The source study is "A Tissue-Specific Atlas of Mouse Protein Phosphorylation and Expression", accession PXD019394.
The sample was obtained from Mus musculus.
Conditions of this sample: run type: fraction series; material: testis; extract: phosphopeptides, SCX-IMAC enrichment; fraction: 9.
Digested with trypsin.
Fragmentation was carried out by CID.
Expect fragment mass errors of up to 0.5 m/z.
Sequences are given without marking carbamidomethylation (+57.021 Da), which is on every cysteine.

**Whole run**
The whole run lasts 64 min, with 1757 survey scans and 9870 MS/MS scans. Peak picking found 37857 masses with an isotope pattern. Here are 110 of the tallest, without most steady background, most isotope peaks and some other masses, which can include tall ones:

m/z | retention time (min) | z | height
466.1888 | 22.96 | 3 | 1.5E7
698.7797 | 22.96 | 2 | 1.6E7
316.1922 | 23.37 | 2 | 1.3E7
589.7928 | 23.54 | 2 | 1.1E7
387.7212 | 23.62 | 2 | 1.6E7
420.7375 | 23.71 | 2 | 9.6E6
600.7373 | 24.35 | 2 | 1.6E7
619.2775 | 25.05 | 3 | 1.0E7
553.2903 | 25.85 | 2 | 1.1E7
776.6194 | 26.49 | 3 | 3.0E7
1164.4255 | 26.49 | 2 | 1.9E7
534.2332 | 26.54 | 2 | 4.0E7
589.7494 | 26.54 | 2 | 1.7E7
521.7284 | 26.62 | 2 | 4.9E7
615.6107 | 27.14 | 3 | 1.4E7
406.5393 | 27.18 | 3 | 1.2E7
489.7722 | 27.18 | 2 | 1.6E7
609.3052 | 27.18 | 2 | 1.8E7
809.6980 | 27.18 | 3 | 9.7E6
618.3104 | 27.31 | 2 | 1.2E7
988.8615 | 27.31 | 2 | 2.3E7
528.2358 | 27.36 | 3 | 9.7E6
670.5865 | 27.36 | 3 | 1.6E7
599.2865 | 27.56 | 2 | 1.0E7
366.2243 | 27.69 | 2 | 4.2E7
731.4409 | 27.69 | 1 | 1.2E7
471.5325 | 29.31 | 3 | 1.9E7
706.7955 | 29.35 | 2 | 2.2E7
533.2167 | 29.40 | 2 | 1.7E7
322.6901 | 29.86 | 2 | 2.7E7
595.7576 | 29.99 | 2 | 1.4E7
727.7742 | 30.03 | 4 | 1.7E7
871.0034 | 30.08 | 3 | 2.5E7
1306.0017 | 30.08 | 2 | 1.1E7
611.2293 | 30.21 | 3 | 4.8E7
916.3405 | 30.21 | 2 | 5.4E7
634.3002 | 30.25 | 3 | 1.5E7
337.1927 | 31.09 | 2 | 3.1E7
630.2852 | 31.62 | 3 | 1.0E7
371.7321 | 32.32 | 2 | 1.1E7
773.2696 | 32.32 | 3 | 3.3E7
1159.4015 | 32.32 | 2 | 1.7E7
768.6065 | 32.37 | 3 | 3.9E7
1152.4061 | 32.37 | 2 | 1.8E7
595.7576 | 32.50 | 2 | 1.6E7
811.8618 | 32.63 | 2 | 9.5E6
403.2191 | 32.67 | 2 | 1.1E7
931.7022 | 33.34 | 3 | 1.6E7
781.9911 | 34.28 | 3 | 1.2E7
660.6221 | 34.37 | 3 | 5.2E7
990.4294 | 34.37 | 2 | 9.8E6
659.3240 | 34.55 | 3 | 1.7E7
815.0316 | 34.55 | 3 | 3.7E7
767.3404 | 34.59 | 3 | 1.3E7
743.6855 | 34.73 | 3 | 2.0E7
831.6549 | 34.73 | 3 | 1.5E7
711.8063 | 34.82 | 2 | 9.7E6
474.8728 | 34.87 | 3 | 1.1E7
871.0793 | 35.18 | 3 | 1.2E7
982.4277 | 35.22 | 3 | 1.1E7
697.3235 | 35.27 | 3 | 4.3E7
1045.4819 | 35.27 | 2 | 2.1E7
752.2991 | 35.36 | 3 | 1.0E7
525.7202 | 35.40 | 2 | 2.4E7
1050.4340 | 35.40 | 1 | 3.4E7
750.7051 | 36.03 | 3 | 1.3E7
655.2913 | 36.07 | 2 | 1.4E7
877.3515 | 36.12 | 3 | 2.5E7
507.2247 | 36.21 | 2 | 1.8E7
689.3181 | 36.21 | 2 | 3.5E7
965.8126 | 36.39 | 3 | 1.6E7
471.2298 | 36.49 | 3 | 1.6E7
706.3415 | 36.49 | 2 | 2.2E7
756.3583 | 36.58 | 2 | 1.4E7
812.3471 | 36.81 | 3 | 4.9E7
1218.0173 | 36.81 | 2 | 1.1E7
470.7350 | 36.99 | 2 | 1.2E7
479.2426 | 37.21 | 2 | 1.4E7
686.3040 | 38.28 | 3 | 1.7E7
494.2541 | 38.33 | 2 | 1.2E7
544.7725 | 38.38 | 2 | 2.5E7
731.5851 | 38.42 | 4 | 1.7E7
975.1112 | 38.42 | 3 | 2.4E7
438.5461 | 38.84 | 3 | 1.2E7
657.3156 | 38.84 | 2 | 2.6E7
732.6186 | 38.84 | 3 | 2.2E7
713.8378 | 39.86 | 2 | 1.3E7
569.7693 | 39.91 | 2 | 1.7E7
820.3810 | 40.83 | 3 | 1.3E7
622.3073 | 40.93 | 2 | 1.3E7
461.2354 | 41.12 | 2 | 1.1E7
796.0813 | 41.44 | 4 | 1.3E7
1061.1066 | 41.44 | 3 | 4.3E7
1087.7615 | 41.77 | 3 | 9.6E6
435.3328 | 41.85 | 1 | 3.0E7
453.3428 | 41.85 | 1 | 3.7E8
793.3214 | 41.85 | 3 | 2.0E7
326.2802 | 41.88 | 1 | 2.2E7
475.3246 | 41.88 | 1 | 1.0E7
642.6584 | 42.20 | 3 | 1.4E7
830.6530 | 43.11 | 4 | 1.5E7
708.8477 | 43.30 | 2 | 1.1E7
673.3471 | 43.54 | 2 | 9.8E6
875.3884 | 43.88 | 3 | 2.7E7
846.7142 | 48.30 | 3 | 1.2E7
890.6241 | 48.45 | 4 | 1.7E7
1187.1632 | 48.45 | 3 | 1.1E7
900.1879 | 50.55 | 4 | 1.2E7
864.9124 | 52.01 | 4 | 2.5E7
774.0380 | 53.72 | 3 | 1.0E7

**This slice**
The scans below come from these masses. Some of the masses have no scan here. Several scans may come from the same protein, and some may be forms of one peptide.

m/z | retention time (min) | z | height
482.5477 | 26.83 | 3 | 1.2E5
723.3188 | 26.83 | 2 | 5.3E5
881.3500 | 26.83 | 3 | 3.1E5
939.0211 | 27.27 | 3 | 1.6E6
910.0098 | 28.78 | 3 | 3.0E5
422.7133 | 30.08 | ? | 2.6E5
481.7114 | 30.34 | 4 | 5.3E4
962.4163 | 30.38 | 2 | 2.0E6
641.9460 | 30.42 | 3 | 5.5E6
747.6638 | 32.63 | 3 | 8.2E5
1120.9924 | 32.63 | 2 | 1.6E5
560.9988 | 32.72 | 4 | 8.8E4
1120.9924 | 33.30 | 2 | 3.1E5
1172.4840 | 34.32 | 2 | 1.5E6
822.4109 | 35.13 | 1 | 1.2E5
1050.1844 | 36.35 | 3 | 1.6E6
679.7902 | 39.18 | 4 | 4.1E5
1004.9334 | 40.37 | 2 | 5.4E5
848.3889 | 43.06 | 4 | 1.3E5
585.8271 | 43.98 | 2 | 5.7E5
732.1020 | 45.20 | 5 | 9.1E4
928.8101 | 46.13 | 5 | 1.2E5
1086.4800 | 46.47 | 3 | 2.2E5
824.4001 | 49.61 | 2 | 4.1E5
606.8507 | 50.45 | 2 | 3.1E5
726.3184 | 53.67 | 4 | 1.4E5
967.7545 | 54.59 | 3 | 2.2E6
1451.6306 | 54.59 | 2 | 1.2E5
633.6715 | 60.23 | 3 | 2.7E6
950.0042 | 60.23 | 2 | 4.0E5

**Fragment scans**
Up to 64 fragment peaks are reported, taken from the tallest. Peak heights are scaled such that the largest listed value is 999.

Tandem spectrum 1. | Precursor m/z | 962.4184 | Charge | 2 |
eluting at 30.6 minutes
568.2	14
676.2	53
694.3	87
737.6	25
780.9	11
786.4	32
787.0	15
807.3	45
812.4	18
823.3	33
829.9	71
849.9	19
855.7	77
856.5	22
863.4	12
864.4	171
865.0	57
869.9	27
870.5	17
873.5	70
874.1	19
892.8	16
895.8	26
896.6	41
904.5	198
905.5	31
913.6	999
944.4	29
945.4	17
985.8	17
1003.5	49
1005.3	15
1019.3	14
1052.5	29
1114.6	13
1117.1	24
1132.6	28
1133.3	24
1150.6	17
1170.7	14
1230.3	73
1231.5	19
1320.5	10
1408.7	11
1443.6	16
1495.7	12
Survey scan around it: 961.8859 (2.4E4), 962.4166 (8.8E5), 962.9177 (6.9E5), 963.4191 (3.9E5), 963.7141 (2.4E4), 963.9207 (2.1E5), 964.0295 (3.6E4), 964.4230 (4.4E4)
Labelled peaks:
y6+ 694.3
y7+ 807.3
y9+ 1003.5
y14++ 786.4
y15++ 869.9
b10+ 1117.1
b11+ 1230.3
y6-H2O+ 676.2
b8-H3PO4+ 823.3
b10-H3PO4+ 1019.3
b11-H3PO4+ 1132.6
b14-H3PO4+ 1495.7
prec-H3PO4++ 913.6
b11+ isotope 1231.5
Top candidate: ANS[Phospho]KSEGS[Phospho]PVLPHEPSK, 0.95
Protein: Traf2 and NCK-interacting protein kinase (Tnik, P83510)

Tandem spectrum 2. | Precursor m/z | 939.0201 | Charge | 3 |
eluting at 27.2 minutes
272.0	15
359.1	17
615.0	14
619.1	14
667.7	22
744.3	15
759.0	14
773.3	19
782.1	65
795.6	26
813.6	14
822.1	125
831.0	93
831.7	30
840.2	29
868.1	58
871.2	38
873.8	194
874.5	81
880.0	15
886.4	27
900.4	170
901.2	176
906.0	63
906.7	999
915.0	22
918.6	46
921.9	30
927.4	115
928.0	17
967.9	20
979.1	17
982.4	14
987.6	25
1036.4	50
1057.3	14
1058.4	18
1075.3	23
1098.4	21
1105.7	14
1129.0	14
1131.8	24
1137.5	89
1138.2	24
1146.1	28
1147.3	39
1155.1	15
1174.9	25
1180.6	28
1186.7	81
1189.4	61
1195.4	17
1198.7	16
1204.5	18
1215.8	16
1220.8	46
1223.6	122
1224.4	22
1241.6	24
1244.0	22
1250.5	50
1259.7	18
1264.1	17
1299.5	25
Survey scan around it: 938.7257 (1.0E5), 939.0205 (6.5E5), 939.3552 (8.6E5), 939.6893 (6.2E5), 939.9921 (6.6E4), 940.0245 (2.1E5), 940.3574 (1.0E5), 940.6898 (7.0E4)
Labelled peaks:
y18++ 1036.4
y21++ 1186.7
y22++ 1244.0
b8+ 831.0
b10+ 1075.3
y15-H3PO4++ 822.1
y18-H3PO4++ 987.6
y21-H3PO4++ 1137.5
b23-H3PO4++ 1223.6
prec-H3PO4+++ 906.7
Top candidate: AQEDGQDSEDGPRGGSS[Phospho]EELHDS[Phospho]PR, 0.25 / AQEDGQDSEDGPRGGS[Phospho]S[Phospho]EELHDSPR, 0.20 / AQEDGQDSEDGPRGGS[Phospho]SEELHDS[Phospho]PR, 0.15 / AQEDGQDS[Phospho]EDGPRGGSS[Phospho]EELHDSPR, 0.10
Positional isomers that this scan does not fully resolve.
Protein: Hepatoma-derived growth factor-related protein 2 (Hdgfl2, Q3UMU9), if the peptide is right

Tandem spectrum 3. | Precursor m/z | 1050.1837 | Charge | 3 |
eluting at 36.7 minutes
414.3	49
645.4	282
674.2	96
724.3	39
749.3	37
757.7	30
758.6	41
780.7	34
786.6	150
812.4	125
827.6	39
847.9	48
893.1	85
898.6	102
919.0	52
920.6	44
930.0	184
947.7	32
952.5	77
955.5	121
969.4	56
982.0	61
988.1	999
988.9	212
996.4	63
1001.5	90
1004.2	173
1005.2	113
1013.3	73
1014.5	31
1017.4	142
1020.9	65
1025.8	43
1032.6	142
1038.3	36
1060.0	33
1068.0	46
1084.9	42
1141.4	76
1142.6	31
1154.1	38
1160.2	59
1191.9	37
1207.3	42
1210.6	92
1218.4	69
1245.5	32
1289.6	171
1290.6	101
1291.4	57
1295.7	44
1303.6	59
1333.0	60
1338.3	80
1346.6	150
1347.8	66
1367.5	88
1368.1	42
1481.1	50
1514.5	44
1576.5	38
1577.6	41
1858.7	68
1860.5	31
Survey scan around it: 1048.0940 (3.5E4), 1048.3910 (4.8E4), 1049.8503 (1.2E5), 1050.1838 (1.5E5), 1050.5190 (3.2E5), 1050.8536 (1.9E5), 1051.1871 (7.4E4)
Labelled peaks:
y21++ 1032.6
y30+++ 1017.4
b16++ 786.6
b25++ 1210.6
y12-NH3+ 1289.6
y13-NH3+ 1346.6
y17-H3PO4++ 812.4
y18-H3PO4++ 847.9
Top candidate: VIIEDARAGCLTGASGTLGPGLRPGCAAT[Phospho]AR, 0.70 / VIIEDARAGCLTGAS[Phospho]GTLGPGLRPGCAATAR, 0.15
Positional isomers that this scan does not fully resolve.
Protein: Twinfilin actin binding protein 2 (Twf2, A0A087WRG4)

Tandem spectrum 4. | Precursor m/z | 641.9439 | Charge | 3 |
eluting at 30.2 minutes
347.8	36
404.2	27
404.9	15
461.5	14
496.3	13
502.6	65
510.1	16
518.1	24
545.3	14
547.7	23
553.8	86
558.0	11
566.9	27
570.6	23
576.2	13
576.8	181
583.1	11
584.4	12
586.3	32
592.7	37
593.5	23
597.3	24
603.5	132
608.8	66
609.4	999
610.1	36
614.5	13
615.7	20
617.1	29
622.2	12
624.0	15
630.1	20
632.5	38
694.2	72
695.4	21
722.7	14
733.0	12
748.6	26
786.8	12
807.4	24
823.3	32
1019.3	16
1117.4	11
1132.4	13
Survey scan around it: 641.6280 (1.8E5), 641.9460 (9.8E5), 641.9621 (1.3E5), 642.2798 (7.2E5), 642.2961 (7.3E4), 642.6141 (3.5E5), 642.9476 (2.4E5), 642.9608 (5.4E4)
The same neutral mass as scan 1, in a different charge state and at about the same time. Recurring here: scan 1's b10+, y6+ and y7+.
Labelled peaks:
y5+ 597.3
y6+ 694.2
y6++ 347.8
y7+ 807.4
y9++ 502.6
b10+ 1117.4
y10-H2O++ 576.8
b8-H3PO4+ 823.3
b11-H3PO4+ 1132.4
b11-H3PO4++ 566.9
b14-H3PO4++ 748.6
prec-H3PO4+++ 609.4
y6+ isotope 695.4
Top candidate: ANS[Phospho]KSEGS[Phospho]PVLPHEPSK, 0.75 / ANSKS[Phospho]EGS[Phospho]PVLPHEPSK, 0.20 / ANS[Phospho]KS[Phospho]EGSPVLPHEPSK, 0.05
Positional isomers that this scan does not fully resolve.
Protein: Traf2 and NCK-interacting protein kinase (Tnik, P83510)

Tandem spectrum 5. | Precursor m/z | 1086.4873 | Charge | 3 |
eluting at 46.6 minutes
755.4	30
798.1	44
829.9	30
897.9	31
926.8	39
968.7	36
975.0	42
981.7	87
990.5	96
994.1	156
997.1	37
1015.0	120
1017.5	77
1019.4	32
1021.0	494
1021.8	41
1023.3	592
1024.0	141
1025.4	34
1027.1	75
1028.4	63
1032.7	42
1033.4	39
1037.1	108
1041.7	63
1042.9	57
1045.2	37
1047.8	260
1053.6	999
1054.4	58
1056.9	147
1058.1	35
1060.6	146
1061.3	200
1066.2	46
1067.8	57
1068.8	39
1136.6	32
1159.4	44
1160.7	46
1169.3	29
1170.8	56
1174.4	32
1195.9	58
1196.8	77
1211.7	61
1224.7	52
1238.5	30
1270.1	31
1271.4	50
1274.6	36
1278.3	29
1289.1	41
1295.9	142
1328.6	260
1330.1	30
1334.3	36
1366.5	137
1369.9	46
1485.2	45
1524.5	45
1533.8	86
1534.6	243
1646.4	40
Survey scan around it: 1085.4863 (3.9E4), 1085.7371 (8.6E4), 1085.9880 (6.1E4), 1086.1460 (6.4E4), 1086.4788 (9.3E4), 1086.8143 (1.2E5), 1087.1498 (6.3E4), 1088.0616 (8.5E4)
Labelled peaks: no assignments
Top candidate: unknown

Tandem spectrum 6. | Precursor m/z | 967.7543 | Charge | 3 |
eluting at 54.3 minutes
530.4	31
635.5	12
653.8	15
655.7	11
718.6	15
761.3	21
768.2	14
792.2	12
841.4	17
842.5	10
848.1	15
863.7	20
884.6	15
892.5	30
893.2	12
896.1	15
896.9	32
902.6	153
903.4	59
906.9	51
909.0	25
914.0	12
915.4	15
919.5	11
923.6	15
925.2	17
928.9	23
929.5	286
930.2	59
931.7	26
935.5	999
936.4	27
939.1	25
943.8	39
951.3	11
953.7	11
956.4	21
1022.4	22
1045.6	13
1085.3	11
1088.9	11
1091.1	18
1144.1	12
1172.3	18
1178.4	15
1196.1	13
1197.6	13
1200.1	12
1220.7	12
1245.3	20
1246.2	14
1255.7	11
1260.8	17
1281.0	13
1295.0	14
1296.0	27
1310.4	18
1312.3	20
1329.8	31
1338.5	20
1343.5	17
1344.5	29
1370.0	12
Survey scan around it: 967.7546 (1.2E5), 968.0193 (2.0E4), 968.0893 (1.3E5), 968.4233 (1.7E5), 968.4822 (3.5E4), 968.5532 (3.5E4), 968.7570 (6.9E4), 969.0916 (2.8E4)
Labelled peaks:
y8+ 931.7
y15++ 909.0
b15++ 929.5
prec-H3PO4+++ 935.5
Top candidate: KSPVFS[Phospho]DEDS[Phospho]DLDFDIGKLEQQTK, 0.65 / KS[Phospho]PVFSDEDS[Phospho]DLDFDIGKLEQQTK, 0.15 / KSPVFS[Phospho]DEDSDLDFDIGKLEQQT[Phospho]K, 0.10
Positional isomers that this scan does not fully resolve.
Protein: U3 small nucleolar ribonucleoprotein protein MPP10 (Mphosph10, Q810V0)

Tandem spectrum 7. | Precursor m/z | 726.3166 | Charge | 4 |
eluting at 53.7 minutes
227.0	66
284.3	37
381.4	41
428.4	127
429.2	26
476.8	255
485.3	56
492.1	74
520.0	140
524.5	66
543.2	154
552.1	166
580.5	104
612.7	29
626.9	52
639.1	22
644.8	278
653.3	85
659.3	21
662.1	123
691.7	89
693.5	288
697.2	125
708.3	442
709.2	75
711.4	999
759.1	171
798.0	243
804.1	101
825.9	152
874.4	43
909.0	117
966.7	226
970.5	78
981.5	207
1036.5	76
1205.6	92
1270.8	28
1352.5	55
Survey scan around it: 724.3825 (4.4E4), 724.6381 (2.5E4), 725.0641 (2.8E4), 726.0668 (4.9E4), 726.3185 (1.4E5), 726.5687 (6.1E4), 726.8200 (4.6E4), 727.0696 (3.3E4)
Labelled peaks:
y7+ 874.4
y10++ 580.5
y12++ 711.4
y14++ 825.9
y15++ 909.0
y16++ 966.7
y16+++ 644.8
y20++ 1205.6
y20+++ 804.1
b4+ 492.1
b8+ 970.5
b9++ 543.2
b10++ 626.9
y13-H2O++ 759.1
y18-H3PO4+++ 693.5
b6-H2O+ 708.3
b8-H2O++ 476.8
b12-H3PO4++ 691.7
b13++ or y20-H2O+++ 798.0
b6-H2O+ isotope 709.2
Top candidate: KS[Phospho]PVFSDEDS[Phospho]DLDFDIGKLEQQTK via the M+1 peak, 0.60 / KS[Phospho]PVFS[Phospho]DEDSDLDFDIGKLEQQTK via the M+1 peak, 0.15 / KS[Phospho]PVFSDEDSDLDFDIGKLEQQT[Phospho]K via the M+1 peak, 0.10
Positional isomers that this scan does not fully resolve.
Protein: U3 small nucleolar ribonucleoprotein protein MPP10 (Mphosph10, Q810V0)

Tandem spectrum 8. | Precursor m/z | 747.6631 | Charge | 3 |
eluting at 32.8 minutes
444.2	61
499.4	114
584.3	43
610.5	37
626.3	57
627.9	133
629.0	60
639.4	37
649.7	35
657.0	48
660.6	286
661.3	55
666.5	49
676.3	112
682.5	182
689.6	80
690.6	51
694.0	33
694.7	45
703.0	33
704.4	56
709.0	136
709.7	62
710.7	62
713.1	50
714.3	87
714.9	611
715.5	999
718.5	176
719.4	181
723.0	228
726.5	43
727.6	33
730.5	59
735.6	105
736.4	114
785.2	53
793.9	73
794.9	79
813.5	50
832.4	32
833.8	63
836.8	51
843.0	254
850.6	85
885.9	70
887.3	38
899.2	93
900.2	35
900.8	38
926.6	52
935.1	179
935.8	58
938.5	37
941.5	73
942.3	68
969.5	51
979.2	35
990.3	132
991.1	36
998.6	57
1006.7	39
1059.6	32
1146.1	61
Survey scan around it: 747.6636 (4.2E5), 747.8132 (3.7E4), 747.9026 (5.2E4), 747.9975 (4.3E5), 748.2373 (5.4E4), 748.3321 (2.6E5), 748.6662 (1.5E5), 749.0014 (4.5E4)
Labelled peaks:
y5+ 639.4
y7+ 813.5
y9++ 499.4
y14++ 843.0
y15++ 899.2
y16++ 935.1
b4+ 444.2
b17++ 969.5
b6-H3PO4+ 626.3
b15++ or y15-H3PO4++ 850.6
Top candidate: MLQAIS[Phospho]PKQS[Phospho]PSSSPTHER, 0.90
Protein: Choline-phosphate cytidylyltransferase A (Pcyt1a, P49586)

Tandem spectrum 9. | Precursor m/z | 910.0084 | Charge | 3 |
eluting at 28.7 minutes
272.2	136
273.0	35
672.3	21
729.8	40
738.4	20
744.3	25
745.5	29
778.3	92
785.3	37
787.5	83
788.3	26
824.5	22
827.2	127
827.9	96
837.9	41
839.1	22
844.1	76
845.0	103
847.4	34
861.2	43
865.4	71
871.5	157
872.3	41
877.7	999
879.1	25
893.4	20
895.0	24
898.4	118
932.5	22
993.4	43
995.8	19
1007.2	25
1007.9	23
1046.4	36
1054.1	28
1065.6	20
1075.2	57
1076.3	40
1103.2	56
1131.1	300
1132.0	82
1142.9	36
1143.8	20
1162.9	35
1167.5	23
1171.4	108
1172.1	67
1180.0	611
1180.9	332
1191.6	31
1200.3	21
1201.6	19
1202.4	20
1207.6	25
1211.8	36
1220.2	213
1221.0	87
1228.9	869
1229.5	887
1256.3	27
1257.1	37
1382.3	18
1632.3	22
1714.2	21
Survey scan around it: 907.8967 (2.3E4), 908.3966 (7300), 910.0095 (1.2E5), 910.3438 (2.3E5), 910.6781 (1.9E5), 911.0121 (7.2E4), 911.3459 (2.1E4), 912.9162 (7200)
Labelled peaks:
y2+ 272.2
y11++ 672.3
y14++ 827.2
y20++ 1142.9
b7+ 744.3
b19++ 1046.4
b20++ 1103.2
b21++ 1171.4
y14-H3PO4++ 778.3
y19-H3PO4++ 1065.6
y21-H2O++ 1191.6
b16-H3PO4++ 785.3
b20-H3PO4++ 1054.1
b22-H3PO4++ 1180.0
b22-H2O++ 1220.2
b22++ or b23-H3PO4++ 1228.9
y9+ or b12+ 1229.5
prec-H3PO4+++ 877.7
Top candidate: AQEDGQDSEDGPRGGS[Phospho]S[Phospho]EELHDPR, 0.65 / AQEDGQDS[Phospho]EDGPRGGS[Phospho]SEELHDPR, 0.15 / AQEDGQDS[Phospho]EDGPRGGSS[Phospho]EELHDPR, 0.15
Positional isomers that this scan does not fully resolve.
Protein: a variant or close relative of Hepatoma-derived growth factor-related protein 2 (Hdgfl2, Q3UMU9)

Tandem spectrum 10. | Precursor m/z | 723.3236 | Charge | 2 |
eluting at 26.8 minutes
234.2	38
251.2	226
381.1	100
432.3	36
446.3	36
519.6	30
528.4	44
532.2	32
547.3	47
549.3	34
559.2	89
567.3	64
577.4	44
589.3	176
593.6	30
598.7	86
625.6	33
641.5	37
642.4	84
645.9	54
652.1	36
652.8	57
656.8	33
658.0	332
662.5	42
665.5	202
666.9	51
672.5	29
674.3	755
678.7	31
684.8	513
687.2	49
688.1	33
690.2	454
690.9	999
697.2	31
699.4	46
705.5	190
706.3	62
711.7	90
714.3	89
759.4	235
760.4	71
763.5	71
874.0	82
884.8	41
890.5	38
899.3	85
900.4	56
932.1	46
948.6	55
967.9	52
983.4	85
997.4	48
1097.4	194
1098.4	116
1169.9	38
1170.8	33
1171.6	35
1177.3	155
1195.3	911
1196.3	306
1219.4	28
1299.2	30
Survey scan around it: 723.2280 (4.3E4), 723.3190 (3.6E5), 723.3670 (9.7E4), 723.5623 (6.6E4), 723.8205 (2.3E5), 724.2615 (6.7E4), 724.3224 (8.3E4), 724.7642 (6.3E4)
Labelled peaks:
y4+ 446.3
y5+ 547.3
y7+ 759.4
y9+ 983.4
y10+ 1098.4
y11+ 1195.3
y11++ 598.7
y12++ 666.9
b2+ 251.2
b6+ 687.2
b8+ 899.3
y11-H3PO4+ 1097.4
y11-H3PO4++ 549.3
y12-H2O++ 658.0
b6-H3PO4+ or y11-H2O++ 589.3
prec-H3PO4++ 674.3
prec-H2O++ 714.3
y7+ isotope 760.4
b8+ isotope 900.4
y11+ isotope 1196.3
Top candidate: LHPDGS[Phospho]PDTAVEK, 0.90
Protein: Treslin (Ticrr, Q8BQ33)

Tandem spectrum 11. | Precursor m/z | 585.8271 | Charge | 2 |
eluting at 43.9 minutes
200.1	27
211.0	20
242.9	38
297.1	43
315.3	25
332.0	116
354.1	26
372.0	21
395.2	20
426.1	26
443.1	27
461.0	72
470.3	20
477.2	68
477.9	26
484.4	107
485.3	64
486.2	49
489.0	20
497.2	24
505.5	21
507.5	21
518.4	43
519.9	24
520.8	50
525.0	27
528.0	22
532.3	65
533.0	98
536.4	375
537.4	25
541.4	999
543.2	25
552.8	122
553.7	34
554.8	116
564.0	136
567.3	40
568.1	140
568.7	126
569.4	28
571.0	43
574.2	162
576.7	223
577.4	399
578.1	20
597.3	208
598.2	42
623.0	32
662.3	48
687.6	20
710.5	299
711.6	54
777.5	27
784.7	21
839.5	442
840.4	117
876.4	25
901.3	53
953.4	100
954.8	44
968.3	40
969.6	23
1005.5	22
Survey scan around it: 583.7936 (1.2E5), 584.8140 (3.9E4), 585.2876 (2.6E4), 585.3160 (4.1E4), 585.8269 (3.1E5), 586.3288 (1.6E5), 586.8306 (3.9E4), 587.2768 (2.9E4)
Labelled peaks:
y3+ 332.0
y4+ 461.0
y5+ 574.2
y8+ 901.3
b4+ 484.4
b5+ 597.3
b6+ 710.5
b7+ 839.5
b8+ 953.4
b9++ 541.4
y4-H2O+ 443.1
prec-H2O++ 576.7
b5+ isotope 598.2
b6+ isotope 711.6
b7+ isotope 840.4
Top candidate: IRVDILENQA, 0.99
Protein: Glutathione S-transferase Mu 2 (Gstm2, P15626) (or a close relative)

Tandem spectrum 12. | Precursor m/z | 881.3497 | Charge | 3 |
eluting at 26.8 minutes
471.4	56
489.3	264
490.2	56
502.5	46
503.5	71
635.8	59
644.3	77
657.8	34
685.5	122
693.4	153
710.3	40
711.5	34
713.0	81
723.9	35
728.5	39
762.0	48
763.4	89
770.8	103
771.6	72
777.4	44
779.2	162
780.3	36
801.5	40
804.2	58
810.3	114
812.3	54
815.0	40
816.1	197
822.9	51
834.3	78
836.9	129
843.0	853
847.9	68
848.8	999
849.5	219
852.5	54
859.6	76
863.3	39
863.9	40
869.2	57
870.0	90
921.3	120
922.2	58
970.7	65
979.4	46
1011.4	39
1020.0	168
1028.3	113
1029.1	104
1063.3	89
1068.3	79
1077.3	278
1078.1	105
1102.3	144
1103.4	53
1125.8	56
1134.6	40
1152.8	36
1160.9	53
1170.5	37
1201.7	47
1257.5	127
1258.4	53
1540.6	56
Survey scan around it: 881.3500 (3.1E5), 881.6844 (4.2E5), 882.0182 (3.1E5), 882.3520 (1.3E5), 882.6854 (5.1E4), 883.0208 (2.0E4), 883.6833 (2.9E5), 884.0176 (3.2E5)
Labelled peaks:
y5+ 489.3
y7+ 685.5
y11+ 1170.5
y12+ 1257.5
y15+ 1540.6
y15++ 770.8
b5+ 710.3
b8+ 1102.3
b10++ 635.8
b11++ 693.4
b19++ 1125.8
y9-H2O+ 921.3
b6-H3PO4+ 779.2
b11-H3PO4++ 644.3
b13-H2O++ 763.4
b17++ or b18-H3PO4++ 1028.3
b18++ or b19-H3PO4++ 1077.3
prec-H3PO4+++ 848.8
y5+ isotope 490.2
b6-H3PO4+ isotope 780.3
y9-H2O+ isotope 922.2
b8+ isotope 1103.4
y12+ isotope 1258.4
Top candidate: RRES[Phospho]TS[Phospho]PQPADSACSS[Phospho]PVPSTGK, 0.35 / RRES[Phospho]TS[Phospho]PQPADS[Phospho]ACSSPVPSTGK, 0.30 / RREST[Phospho]S[Phospho]PQPADSACSS[Phospho]PVPSTGK, 0.10 / RREST[Phospho]S[Phospho]PQPADS[Phospho]ACSSPVPSTGK, 0.10
Positional isomers that this scan does not fully resolve.
Protein: Sentrin-specific protease 6 (Senp6, B7ZWN9)

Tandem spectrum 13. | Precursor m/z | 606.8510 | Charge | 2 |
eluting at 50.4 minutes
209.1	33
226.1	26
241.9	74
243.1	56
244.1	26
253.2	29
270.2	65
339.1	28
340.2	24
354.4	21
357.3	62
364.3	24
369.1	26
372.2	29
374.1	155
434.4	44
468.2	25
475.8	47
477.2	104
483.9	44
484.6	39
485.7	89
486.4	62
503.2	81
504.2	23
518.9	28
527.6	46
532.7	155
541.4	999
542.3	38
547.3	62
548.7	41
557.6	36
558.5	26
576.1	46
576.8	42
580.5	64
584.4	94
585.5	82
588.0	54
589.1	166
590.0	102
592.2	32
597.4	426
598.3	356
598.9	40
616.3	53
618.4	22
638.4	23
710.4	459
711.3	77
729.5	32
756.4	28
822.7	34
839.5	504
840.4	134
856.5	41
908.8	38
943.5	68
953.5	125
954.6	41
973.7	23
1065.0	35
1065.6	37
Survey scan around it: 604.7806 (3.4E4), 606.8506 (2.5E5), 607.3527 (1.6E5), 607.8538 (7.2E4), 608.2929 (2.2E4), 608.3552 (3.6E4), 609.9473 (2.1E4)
Labelled peaks:
y3+ 374.1
y4+ 503.2
y5+ 616.3
y6+ 729.5
y8+ 943.5
b2+ 270.2
b5+ 597.4
b6+ 710.4
b7+ 839.5
b8+ 953.5
b8++ 477.2
b2-NH3+ 253.2
b9++ or y9-H2O++ 541.4
y4+ isotope 504.2
b7+ isotope 840.4
b8+ isotope 954.6
Top candidate: IRVDILENQL, 0.99
Protein: Glutathione S-transferase Mu 7 (Gstm7, Q80W21)

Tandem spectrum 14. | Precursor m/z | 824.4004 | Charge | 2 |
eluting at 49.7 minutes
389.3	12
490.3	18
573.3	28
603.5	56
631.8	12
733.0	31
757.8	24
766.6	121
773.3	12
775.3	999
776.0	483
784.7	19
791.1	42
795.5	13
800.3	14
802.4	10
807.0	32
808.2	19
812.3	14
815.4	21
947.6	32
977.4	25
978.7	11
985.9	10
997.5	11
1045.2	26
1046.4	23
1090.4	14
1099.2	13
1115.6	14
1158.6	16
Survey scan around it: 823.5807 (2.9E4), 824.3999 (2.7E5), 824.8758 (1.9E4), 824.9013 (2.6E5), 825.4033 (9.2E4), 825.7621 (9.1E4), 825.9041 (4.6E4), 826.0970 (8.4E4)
Labelled peaks:
y5+ 603.5
y8+ 977.4
b8+ 1045.2
b5-H3PO4+ 573.3
b8-H3PO4+ 947.6
prec-H3PO4++ 775.3
prec-H2O++ 815.4
Top candidate: LRSFS[Phospho]MQDLTTIR, 0.70 / LRS[Phospho]FSMQDLTTIR, 0.30
Positional isomers that this scan does not fully resolve.
Protein: Receptor expression-enhancing protein 1 (Reep1, Q8BGH4)

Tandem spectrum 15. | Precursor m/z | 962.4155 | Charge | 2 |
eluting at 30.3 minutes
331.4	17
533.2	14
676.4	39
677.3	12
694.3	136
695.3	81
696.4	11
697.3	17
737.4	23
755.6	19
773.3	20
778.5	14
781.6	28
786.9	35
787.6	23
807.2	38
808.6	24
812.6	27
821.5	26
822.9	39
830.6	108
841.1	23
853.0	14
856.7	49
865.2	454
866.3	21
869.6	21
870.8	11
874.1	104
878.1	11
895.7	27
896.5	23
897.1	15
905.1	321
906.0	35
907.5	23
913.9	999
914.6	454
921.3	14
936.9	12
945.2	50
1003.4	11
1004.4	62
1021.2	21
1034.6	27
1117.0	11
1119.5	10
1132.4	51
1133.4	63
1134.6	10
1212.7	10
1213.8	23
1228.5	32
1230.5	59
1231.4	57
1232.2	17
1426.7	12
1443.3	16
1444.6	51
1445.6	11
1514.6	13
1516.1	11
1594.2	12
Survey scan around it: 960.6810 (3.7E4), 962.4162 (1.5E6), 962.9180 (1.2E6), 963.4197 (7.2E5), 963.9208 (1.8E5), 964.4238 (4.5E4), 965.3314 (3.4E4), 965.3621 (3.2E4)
The same precursor as scan 1 and at about the same time. The peaks in common include that scan's b11+, y6+ and y7+.
Labelled peaks:
y6+ 694.3
y7+ 807.2
b8+ 921.3
b11+ 1230.5
y6-H2O+ 676.4
b11-H3PO4+ 1132.4
prec-H3PO4++ 913.9
b11+ isotope 1231.4
Top candidate: ANS[Phospho]KSEGS[Phospho]PVLPHEPSK, 0.85 / ANSKS[Phospho]EGS[Phospho]PVLPHEPSK, 0.10
Positional isomers that this scan does not fully resolve.
Protein: Traf2 and NCK-interacting protein kinase (Tnik, P83510)

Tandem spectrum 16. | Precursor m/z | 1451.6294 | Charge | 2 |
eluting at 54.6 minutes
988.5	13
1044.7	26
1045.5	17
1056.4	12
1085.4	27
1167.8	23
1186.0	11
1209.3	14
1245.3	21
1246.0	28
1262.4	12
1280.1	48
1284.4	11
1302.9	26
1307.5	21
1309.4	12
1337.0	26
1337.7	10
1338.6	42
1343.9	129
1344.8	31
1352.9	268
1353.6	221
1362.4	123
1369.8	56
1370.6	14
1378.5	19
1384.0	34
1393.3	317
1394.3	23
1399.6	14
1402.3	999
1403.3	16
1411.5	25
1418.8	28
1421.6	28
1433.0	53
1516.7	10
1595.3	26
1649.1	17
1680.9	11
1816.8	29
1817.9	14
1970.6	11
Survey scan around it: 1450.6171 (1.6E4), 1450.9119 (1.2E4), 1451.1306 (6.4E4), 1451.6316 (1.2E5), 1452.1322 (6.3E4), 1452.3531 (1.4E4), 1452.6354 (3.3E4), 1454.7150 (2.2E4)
Labelled peaks:
y9+ 1044.7
y12+ 1421.6
y15+ 1816.8
y22++ 1343.9
b9+ 1085.4
b13+ 1595.3
prec-H3PO4++ 1402.3
y9+ isotope 1045.5
y15+ isotope 1817.9
Top candidate: KSPVFS[Phospho]DEDS[Phospho]DLDFDIGKLEQQTK via the M+1 peak, 0.35 / KS[Phospho]PVFSDEDS[Phospho]DLDFDIGKLEQQTK via the M+1 peak, 0.25
Positional isomers that this scan does not fully resolve.
Protein: U3 small nucleolar ribonucleoprotein protein MPP10 (Mphosph10, Q810V0), if the peptide is right

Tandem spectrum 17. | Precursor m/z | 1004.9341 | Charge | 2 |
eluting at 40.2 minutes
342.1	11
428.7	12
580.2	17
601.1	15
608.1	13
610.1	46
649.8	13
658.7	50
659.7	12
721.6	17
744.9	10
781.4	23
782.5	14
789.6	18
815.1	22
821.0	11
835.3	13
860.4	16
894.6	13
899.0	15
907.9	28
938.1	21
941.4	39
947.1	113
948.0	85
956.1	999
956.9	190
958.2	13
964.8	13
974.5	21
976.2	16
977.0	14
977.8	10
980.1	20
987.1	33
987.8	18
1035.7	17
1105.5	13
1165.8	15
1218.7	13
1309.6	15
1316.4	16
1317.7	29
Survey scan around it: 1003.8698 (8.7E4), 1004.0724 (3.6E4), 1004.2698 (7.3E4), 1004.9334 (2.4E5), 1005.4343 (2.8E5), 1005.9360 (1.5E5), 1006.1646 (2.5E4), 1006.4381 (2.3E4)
Labelled peaks:
y6+ 781.4
y11++ 658.7
b8+ 974.5
prec-H3PO4++ 956.1
y6+ isotope 782.5
Top candidate: [Acetyl]-TECFLPPSSS[Phospho]PSEHRR, 0.65 / [Acetyl]-TECFLPPSS[Phospho]SPSEHRR, 0.15 / [Acetyl]-TECFLPPSSSPS[Phospho]EHRR, 0.05
Positional isomers that this scan does not fully resolve.
Protein: RalA-binding protein 1 (Ralbp1, Q62172)

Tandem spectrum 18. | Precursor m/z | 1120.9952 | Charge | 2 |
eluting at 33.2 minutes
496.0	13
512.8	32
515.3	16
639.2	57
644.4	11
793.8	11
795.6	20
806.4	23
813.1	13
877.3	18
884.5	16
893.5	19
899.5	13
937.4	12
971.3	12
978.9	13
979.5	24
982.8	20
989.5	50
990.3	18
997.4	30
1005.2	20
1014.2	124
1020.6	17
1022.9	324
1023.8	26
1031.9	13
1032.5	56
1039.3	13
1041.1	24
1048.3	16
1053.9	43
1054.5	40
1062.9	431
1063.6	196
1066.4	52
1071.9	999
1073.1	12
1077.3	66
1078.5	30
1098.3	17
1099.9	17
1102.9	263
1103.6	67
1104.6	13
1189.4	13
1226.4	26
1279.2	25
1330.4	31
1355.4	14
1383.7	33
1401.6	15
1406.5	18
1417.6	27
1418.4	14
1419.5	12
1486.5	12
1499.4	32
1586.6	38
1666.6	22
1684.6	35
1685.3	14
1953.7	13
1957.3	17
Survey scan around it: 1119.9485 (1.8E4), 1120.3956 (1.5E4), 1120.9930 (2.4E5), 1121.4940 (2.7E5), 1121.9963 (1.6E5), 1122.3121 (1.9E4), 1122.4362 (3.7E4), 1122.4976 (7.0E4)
Labelled peaks:
y5+ 639.2
y6+ 806.4
y9+ 1077.3
y14+ 1684.6
b9+ 997.4
y10-H2O+ 1226.4
y13-H3PO4+ 1499.4
y14-H3PO4+ 1586.6
y14-H2O+ 1666.6
b10-H3PO4+ 1066.4
b12-H2O+ 1330.4
b13-H2O+ 1417.6
prec-H3PO4++ 1071.9
y9+ isotope 1078.5
b13-H2O+ isotope 1418.4
Top candidate: MLQAISPKQS[Phospho]PSSS[Phospho]PTHER, 0.70 / MLQAISPKQS[Phospho]PSS[Phospho]SPTHER, 0.05 / MLQAISPKQS[Phospho]PS[Phospho]SSPTHER, 0.05
Positional isomers that this scan does not fully resolve.
Protein: Choline-phosphate cytidylyltransferase A (Pcyt1a, P49586)

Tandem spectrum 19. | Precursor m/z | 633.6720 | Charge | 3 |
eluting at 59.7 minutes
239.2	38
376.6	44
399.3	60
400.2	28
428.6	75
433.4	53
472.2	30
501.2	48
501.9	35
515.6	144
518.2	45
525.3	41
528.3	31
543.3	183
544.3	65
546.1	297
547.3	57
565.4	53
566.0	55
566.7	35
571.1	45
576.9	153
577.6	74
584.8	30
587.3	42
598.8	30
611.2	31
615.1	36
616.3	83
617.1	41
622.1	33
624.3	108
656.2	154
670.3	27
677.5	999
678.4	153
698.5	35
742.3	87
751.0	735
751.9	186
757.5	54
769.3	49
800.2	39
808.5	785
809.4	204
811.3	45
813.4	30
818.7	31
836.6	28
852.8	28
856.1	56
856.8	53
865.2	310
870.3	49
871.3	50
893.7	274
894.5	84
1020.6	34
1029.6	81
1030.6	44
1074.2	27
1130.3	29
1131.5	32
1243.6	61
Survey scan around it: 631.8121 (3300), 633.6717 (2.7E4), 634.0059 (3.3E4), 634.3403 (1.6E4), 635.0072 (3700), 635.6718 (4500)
Labelled peaks:
y5+ 543.3
y6+ 656.2
y7+ 769.3
y9+ 1029.6
y9++ 515.6
y12++ 677.5
y13++ 751.0
y15++ 865.2
y16++ 893.7
b4+ 399.3
b7+ 757.5
b10++ 566.0
b11+ 1243.6
y5-H2O+ 525.3
b5-H2O+ 528.3
y13-H2O++ or y13-NH3++ 742.3
y14++ or b15++ 808.5
y5+ isotope 544.3
y9+ isotope 1030.6
Top candidate: LGLDFPNLPYLIDGSHK, 0.99
Protein: Glutathione S-transferase Mu 2 (Gstm2, P15626) (or a close relative)

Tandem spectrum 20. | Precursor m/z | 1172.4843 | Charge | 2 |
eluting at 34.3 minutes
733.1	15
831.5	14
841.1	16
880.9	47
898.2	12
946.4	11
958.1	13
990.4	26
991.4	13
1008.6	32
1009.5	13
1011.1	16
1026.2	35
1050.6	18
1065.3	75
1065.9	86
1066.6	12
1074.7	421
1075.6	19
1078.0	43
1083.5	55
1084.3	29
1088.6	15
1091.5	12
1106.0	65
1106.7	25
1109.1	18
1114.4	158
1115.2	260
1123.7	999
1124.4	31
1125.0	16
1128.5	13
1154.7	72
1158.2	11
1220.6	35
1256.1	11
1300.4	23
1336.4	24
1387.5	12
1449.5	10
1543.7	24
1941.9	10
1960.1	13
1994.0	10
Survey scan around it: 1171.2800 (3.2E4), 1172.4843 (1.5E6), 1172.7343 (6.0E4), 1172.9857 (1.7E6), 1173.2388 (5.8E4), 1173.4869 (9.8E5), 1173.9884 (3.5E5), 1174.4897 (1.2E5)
Labelled peaks:
y9+ 1008.6
y11+ 1220.6
y13+ 1543.7
y15++ 880.9
y18++ 1065.3
b9+ 1124.4
b11+ 1336.4
b12+ 1449.5
y9-H2O+ 990.4
y10-NH3+ 1106.7
b9-H3PO4+ 1026.2
y9-H2O+ isotope 991.4
y9+ isotope 1009.5
Top candidate: TNS[Phospho]SDSERS[Phospho]PDLGHSTQIPR, 0.40 / TNSS[Phospho]DSERS[Phospho]PDLGHSTQIPR, 0.30 / T[Phospho]NSSDSERS[Phospho]PDLGHSTQIPR, 0.10
Positional isomers that this scan does not fully resolve.
Protein: Phosphofurin acidic cluster sorting protein 1 (Pacs1, Q8K212)

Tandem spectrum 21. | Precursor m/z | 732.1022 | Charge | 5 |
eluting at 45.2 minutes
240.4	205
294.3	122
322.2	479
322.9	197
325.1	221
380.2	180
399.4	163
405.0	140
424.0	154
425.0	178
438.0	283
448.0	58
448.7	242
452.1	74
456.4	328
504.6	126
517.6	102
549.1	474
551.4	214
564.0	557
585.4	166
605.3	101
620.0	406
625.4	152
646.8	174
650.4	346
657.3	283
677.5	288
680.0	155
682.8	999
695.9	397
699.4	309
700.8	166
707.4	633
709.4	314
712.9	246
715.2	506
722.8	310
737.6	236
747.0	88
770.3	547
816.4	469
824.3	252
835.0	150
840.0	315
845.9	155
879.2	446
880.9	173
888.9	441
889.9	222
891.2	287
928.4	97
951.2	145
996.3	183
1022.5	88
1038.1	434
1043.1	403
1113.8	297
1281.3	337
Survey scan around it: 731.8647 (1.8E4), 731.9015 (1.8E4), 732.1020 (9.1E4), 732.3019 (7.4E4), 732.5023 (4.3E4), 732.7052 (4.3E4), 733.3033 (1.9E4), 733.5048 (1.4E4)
Labelled peaks: no assignments
Top candidate: no peptide assigned

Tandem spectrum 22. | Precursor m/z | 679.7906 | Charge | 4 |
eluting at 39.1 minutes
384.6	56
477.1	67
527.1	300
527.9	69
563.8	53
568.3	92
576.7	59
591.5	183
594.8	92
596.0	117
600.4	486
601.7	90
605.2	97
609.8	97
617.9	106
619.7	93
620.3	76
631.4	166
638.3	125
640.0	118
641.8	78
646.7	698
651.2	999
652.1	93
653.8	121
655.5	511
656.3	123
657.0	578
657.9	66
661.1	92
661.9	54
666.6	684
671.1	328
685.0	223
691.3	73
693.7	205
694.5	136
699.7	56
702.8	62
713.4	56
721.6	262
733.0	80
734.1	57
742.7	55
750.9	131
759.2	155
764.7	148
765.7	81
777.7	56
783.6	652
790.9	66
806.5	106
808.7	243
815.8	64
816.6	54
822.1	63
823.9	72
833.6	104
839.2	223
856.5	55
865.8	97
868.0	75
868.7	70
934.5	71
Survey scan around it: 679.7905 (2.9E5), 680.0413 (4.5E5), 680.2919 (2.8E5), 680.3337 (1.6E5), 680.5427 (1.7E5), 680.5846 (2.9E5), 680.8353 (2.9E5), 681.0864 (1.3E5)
Labelled peaks:
y9++ 527.1
y10++ 600.4
y11++ 657.0
y12++ 721.6
y14++ 808.7
y15++ 865.8
y21+++ 839.2
b10++ 594.8
b11++ 638.3
b12++ 702.8
b13++ 759.2
b6-H3PO4+ 691.3
b12-H3PO4++ 653.8
b5-NH3+ or y16-H2O+++ 605.2
y20+++ or y6+ 783.6
prec-H3PO4++++ 655.5
Top candidate: NSS[Phospho]PRS[Phospho]PTNSSEIFTPAHEENVR, 0.50 / NS[Phospho]SPRS[Phospho]PTNSSEIFTPAHEENVR, 0.15 / NS[Phospho]S[Phospho]PRSPTNSSEIFTPAHEENVR, 0.15
Positional isomers that this scan does not fully resolve.
Protein: Mapk-regulated corepressor-interacting protein 1 (Mcrip1, Q3UGS4), if the peptide is right

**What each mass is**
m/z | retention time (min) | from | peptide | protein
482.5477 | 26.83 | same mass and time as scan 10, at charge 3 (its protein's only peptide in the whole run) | LHPDGS[Phospho]PDTAVEK | Ticrr (rests on one peptide)
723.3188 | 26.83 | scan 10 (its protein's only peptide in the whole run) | LHPDGS[Phospho]PDTAVEK | Ticrr (rests on one peptide)
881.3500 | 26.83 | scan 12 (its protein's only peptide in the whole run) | RRES[Phospho]TS[Phospho]PQPADSACSS[Phospho]PVPSTGK (site uncertain) | Senp6 (rests on one peptide)
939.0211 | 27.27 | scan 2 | AQEDGQDSEDGPRGGSS[Phospho]EELHDS[Phospho]PR (only a guess) | Hdgfl2, if the peptide is right
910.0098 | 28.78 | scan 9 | AQEDGQDSEDGPRGGS[Phospho]S[Phospho]EELHDPR (site uncertain) | a variant or close relative of Hdgfl2
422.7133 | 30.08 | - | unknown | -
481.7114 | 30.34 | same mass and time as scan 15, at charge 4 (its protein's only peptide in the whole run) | ANS[Phospho]KSEGS[Phospho]PVLPHEPSK (site uncertain) | Tnik (rests on one peptide)
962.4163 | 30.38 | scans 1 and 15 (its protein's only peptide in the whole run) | ANS[Phospho]KSEGS[Phospho]PVLPHEPSK | Tnik (rests on one peptide)
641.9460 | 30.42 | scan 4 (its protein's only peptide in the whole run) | ANS[Phospho]KSEGS[Phospho]PVLPHEPSK (site uncertain) | Tnik (rests on one peptide)
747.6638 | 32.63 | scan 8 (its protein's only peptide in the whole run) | MLQAIS[Phospho]PKQS[Phospho]PSSSPTHER | Pcyt1a (rests on one peptide)
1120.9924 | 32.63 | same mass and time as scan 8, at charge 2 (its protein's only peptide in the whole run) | MLQAIS[Phospho]PKQS[Phospho]PSSSPTHER | Pcyt1a (rests on one peptide)
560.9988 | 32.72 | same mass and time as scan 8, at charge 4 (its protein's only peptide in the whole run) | MLQAIS[Phospho]PKQS[Phospho]PSSSPTHER | Pcyt1a (rests on one peptide)
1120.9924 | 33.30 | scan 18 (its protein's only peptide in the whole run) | MLQAISPKQS[Phospho]PSSS[Phospho]PTHER (site uncertain) | Pcyt1a (rests on one peptide)
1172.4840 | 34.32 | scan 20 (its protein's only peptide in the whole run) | TNS[Phospho]SDSERS[Phospho]PDLGHSTQIPR (site uncertain) | Pacs1 (rests on one peptide)
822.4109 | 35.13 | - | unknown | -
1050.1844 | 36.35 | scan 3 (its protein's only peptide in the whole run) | VIIEDARAGCLTGASGTLGPGLRPGCAAT[Phospho]AR (site uncertain) | Twf2 (rests on one peptide)
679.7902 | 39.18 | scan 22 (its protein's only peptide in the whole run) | NSS[Phospho]PRS[Phospho]PTNSSEIFTPAHEENVR (uncertain) | Mcrip1, if the peptide is right (rests on one peptide)
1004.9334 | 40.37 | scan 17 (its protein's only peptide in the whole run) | [Acetyl]-TECFLPPSSS[Phospho]PSEHRR (site uncertain) | Ralbp1 (rests on one peptide)
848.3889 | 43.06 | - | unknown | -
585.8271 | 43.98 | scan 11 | IRVDILENQA | Gstm2 (or a close relative)
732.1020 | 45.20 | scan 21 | unknown | -
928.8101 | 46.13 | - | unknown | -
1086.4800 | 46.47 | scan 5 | unknown | -
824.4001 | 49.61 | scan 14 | LRSFS[Phospho]MQDLTTIR (site uncertain) | Reep1
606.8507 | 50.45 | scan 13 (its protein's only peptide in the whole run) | IRVDILENQL | Gstm7 (rests on one peptide)
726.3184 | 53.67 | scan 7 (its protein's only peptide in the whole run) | KS[Phospho]PVFSDEDS[Phospho]DLDFDIGKLEQQTK via the M+1 peak (site uncertain) | Mphosph10 (rests on one peptide)
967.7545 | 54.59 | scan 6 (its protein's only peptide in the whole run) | KSPVFS[Phospho]DEDS[Phospho]DLDFDIGKLEQQTK (site uncertain) | Mphosph10 (rests on one peptide)
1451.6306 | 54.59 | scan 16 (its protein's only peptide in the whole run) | KSPVFS[Phospho]DEDS[Phospho]DLDFDIGKLEQQTK via the M+1 peak (only a guess) | Mphosph10, if the peptide is right (rests on one peptide)
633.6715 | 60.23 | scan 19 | LGLDFPNLPYLIDGSHK | Gstm2 (or a close relative)
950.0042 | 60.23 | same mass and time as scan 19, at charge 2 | LGLDFPNLPYLIDGSHK | Gstm2 (or a close relative)

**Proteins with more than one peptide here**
- Scans 11 and 19: 2 peptides of Glutathione S-transferase Mu 2 (Gstm2, P15626). These scans cover residues 53-69 and 95-104 of its 218 residues. Each could also come from a close relative.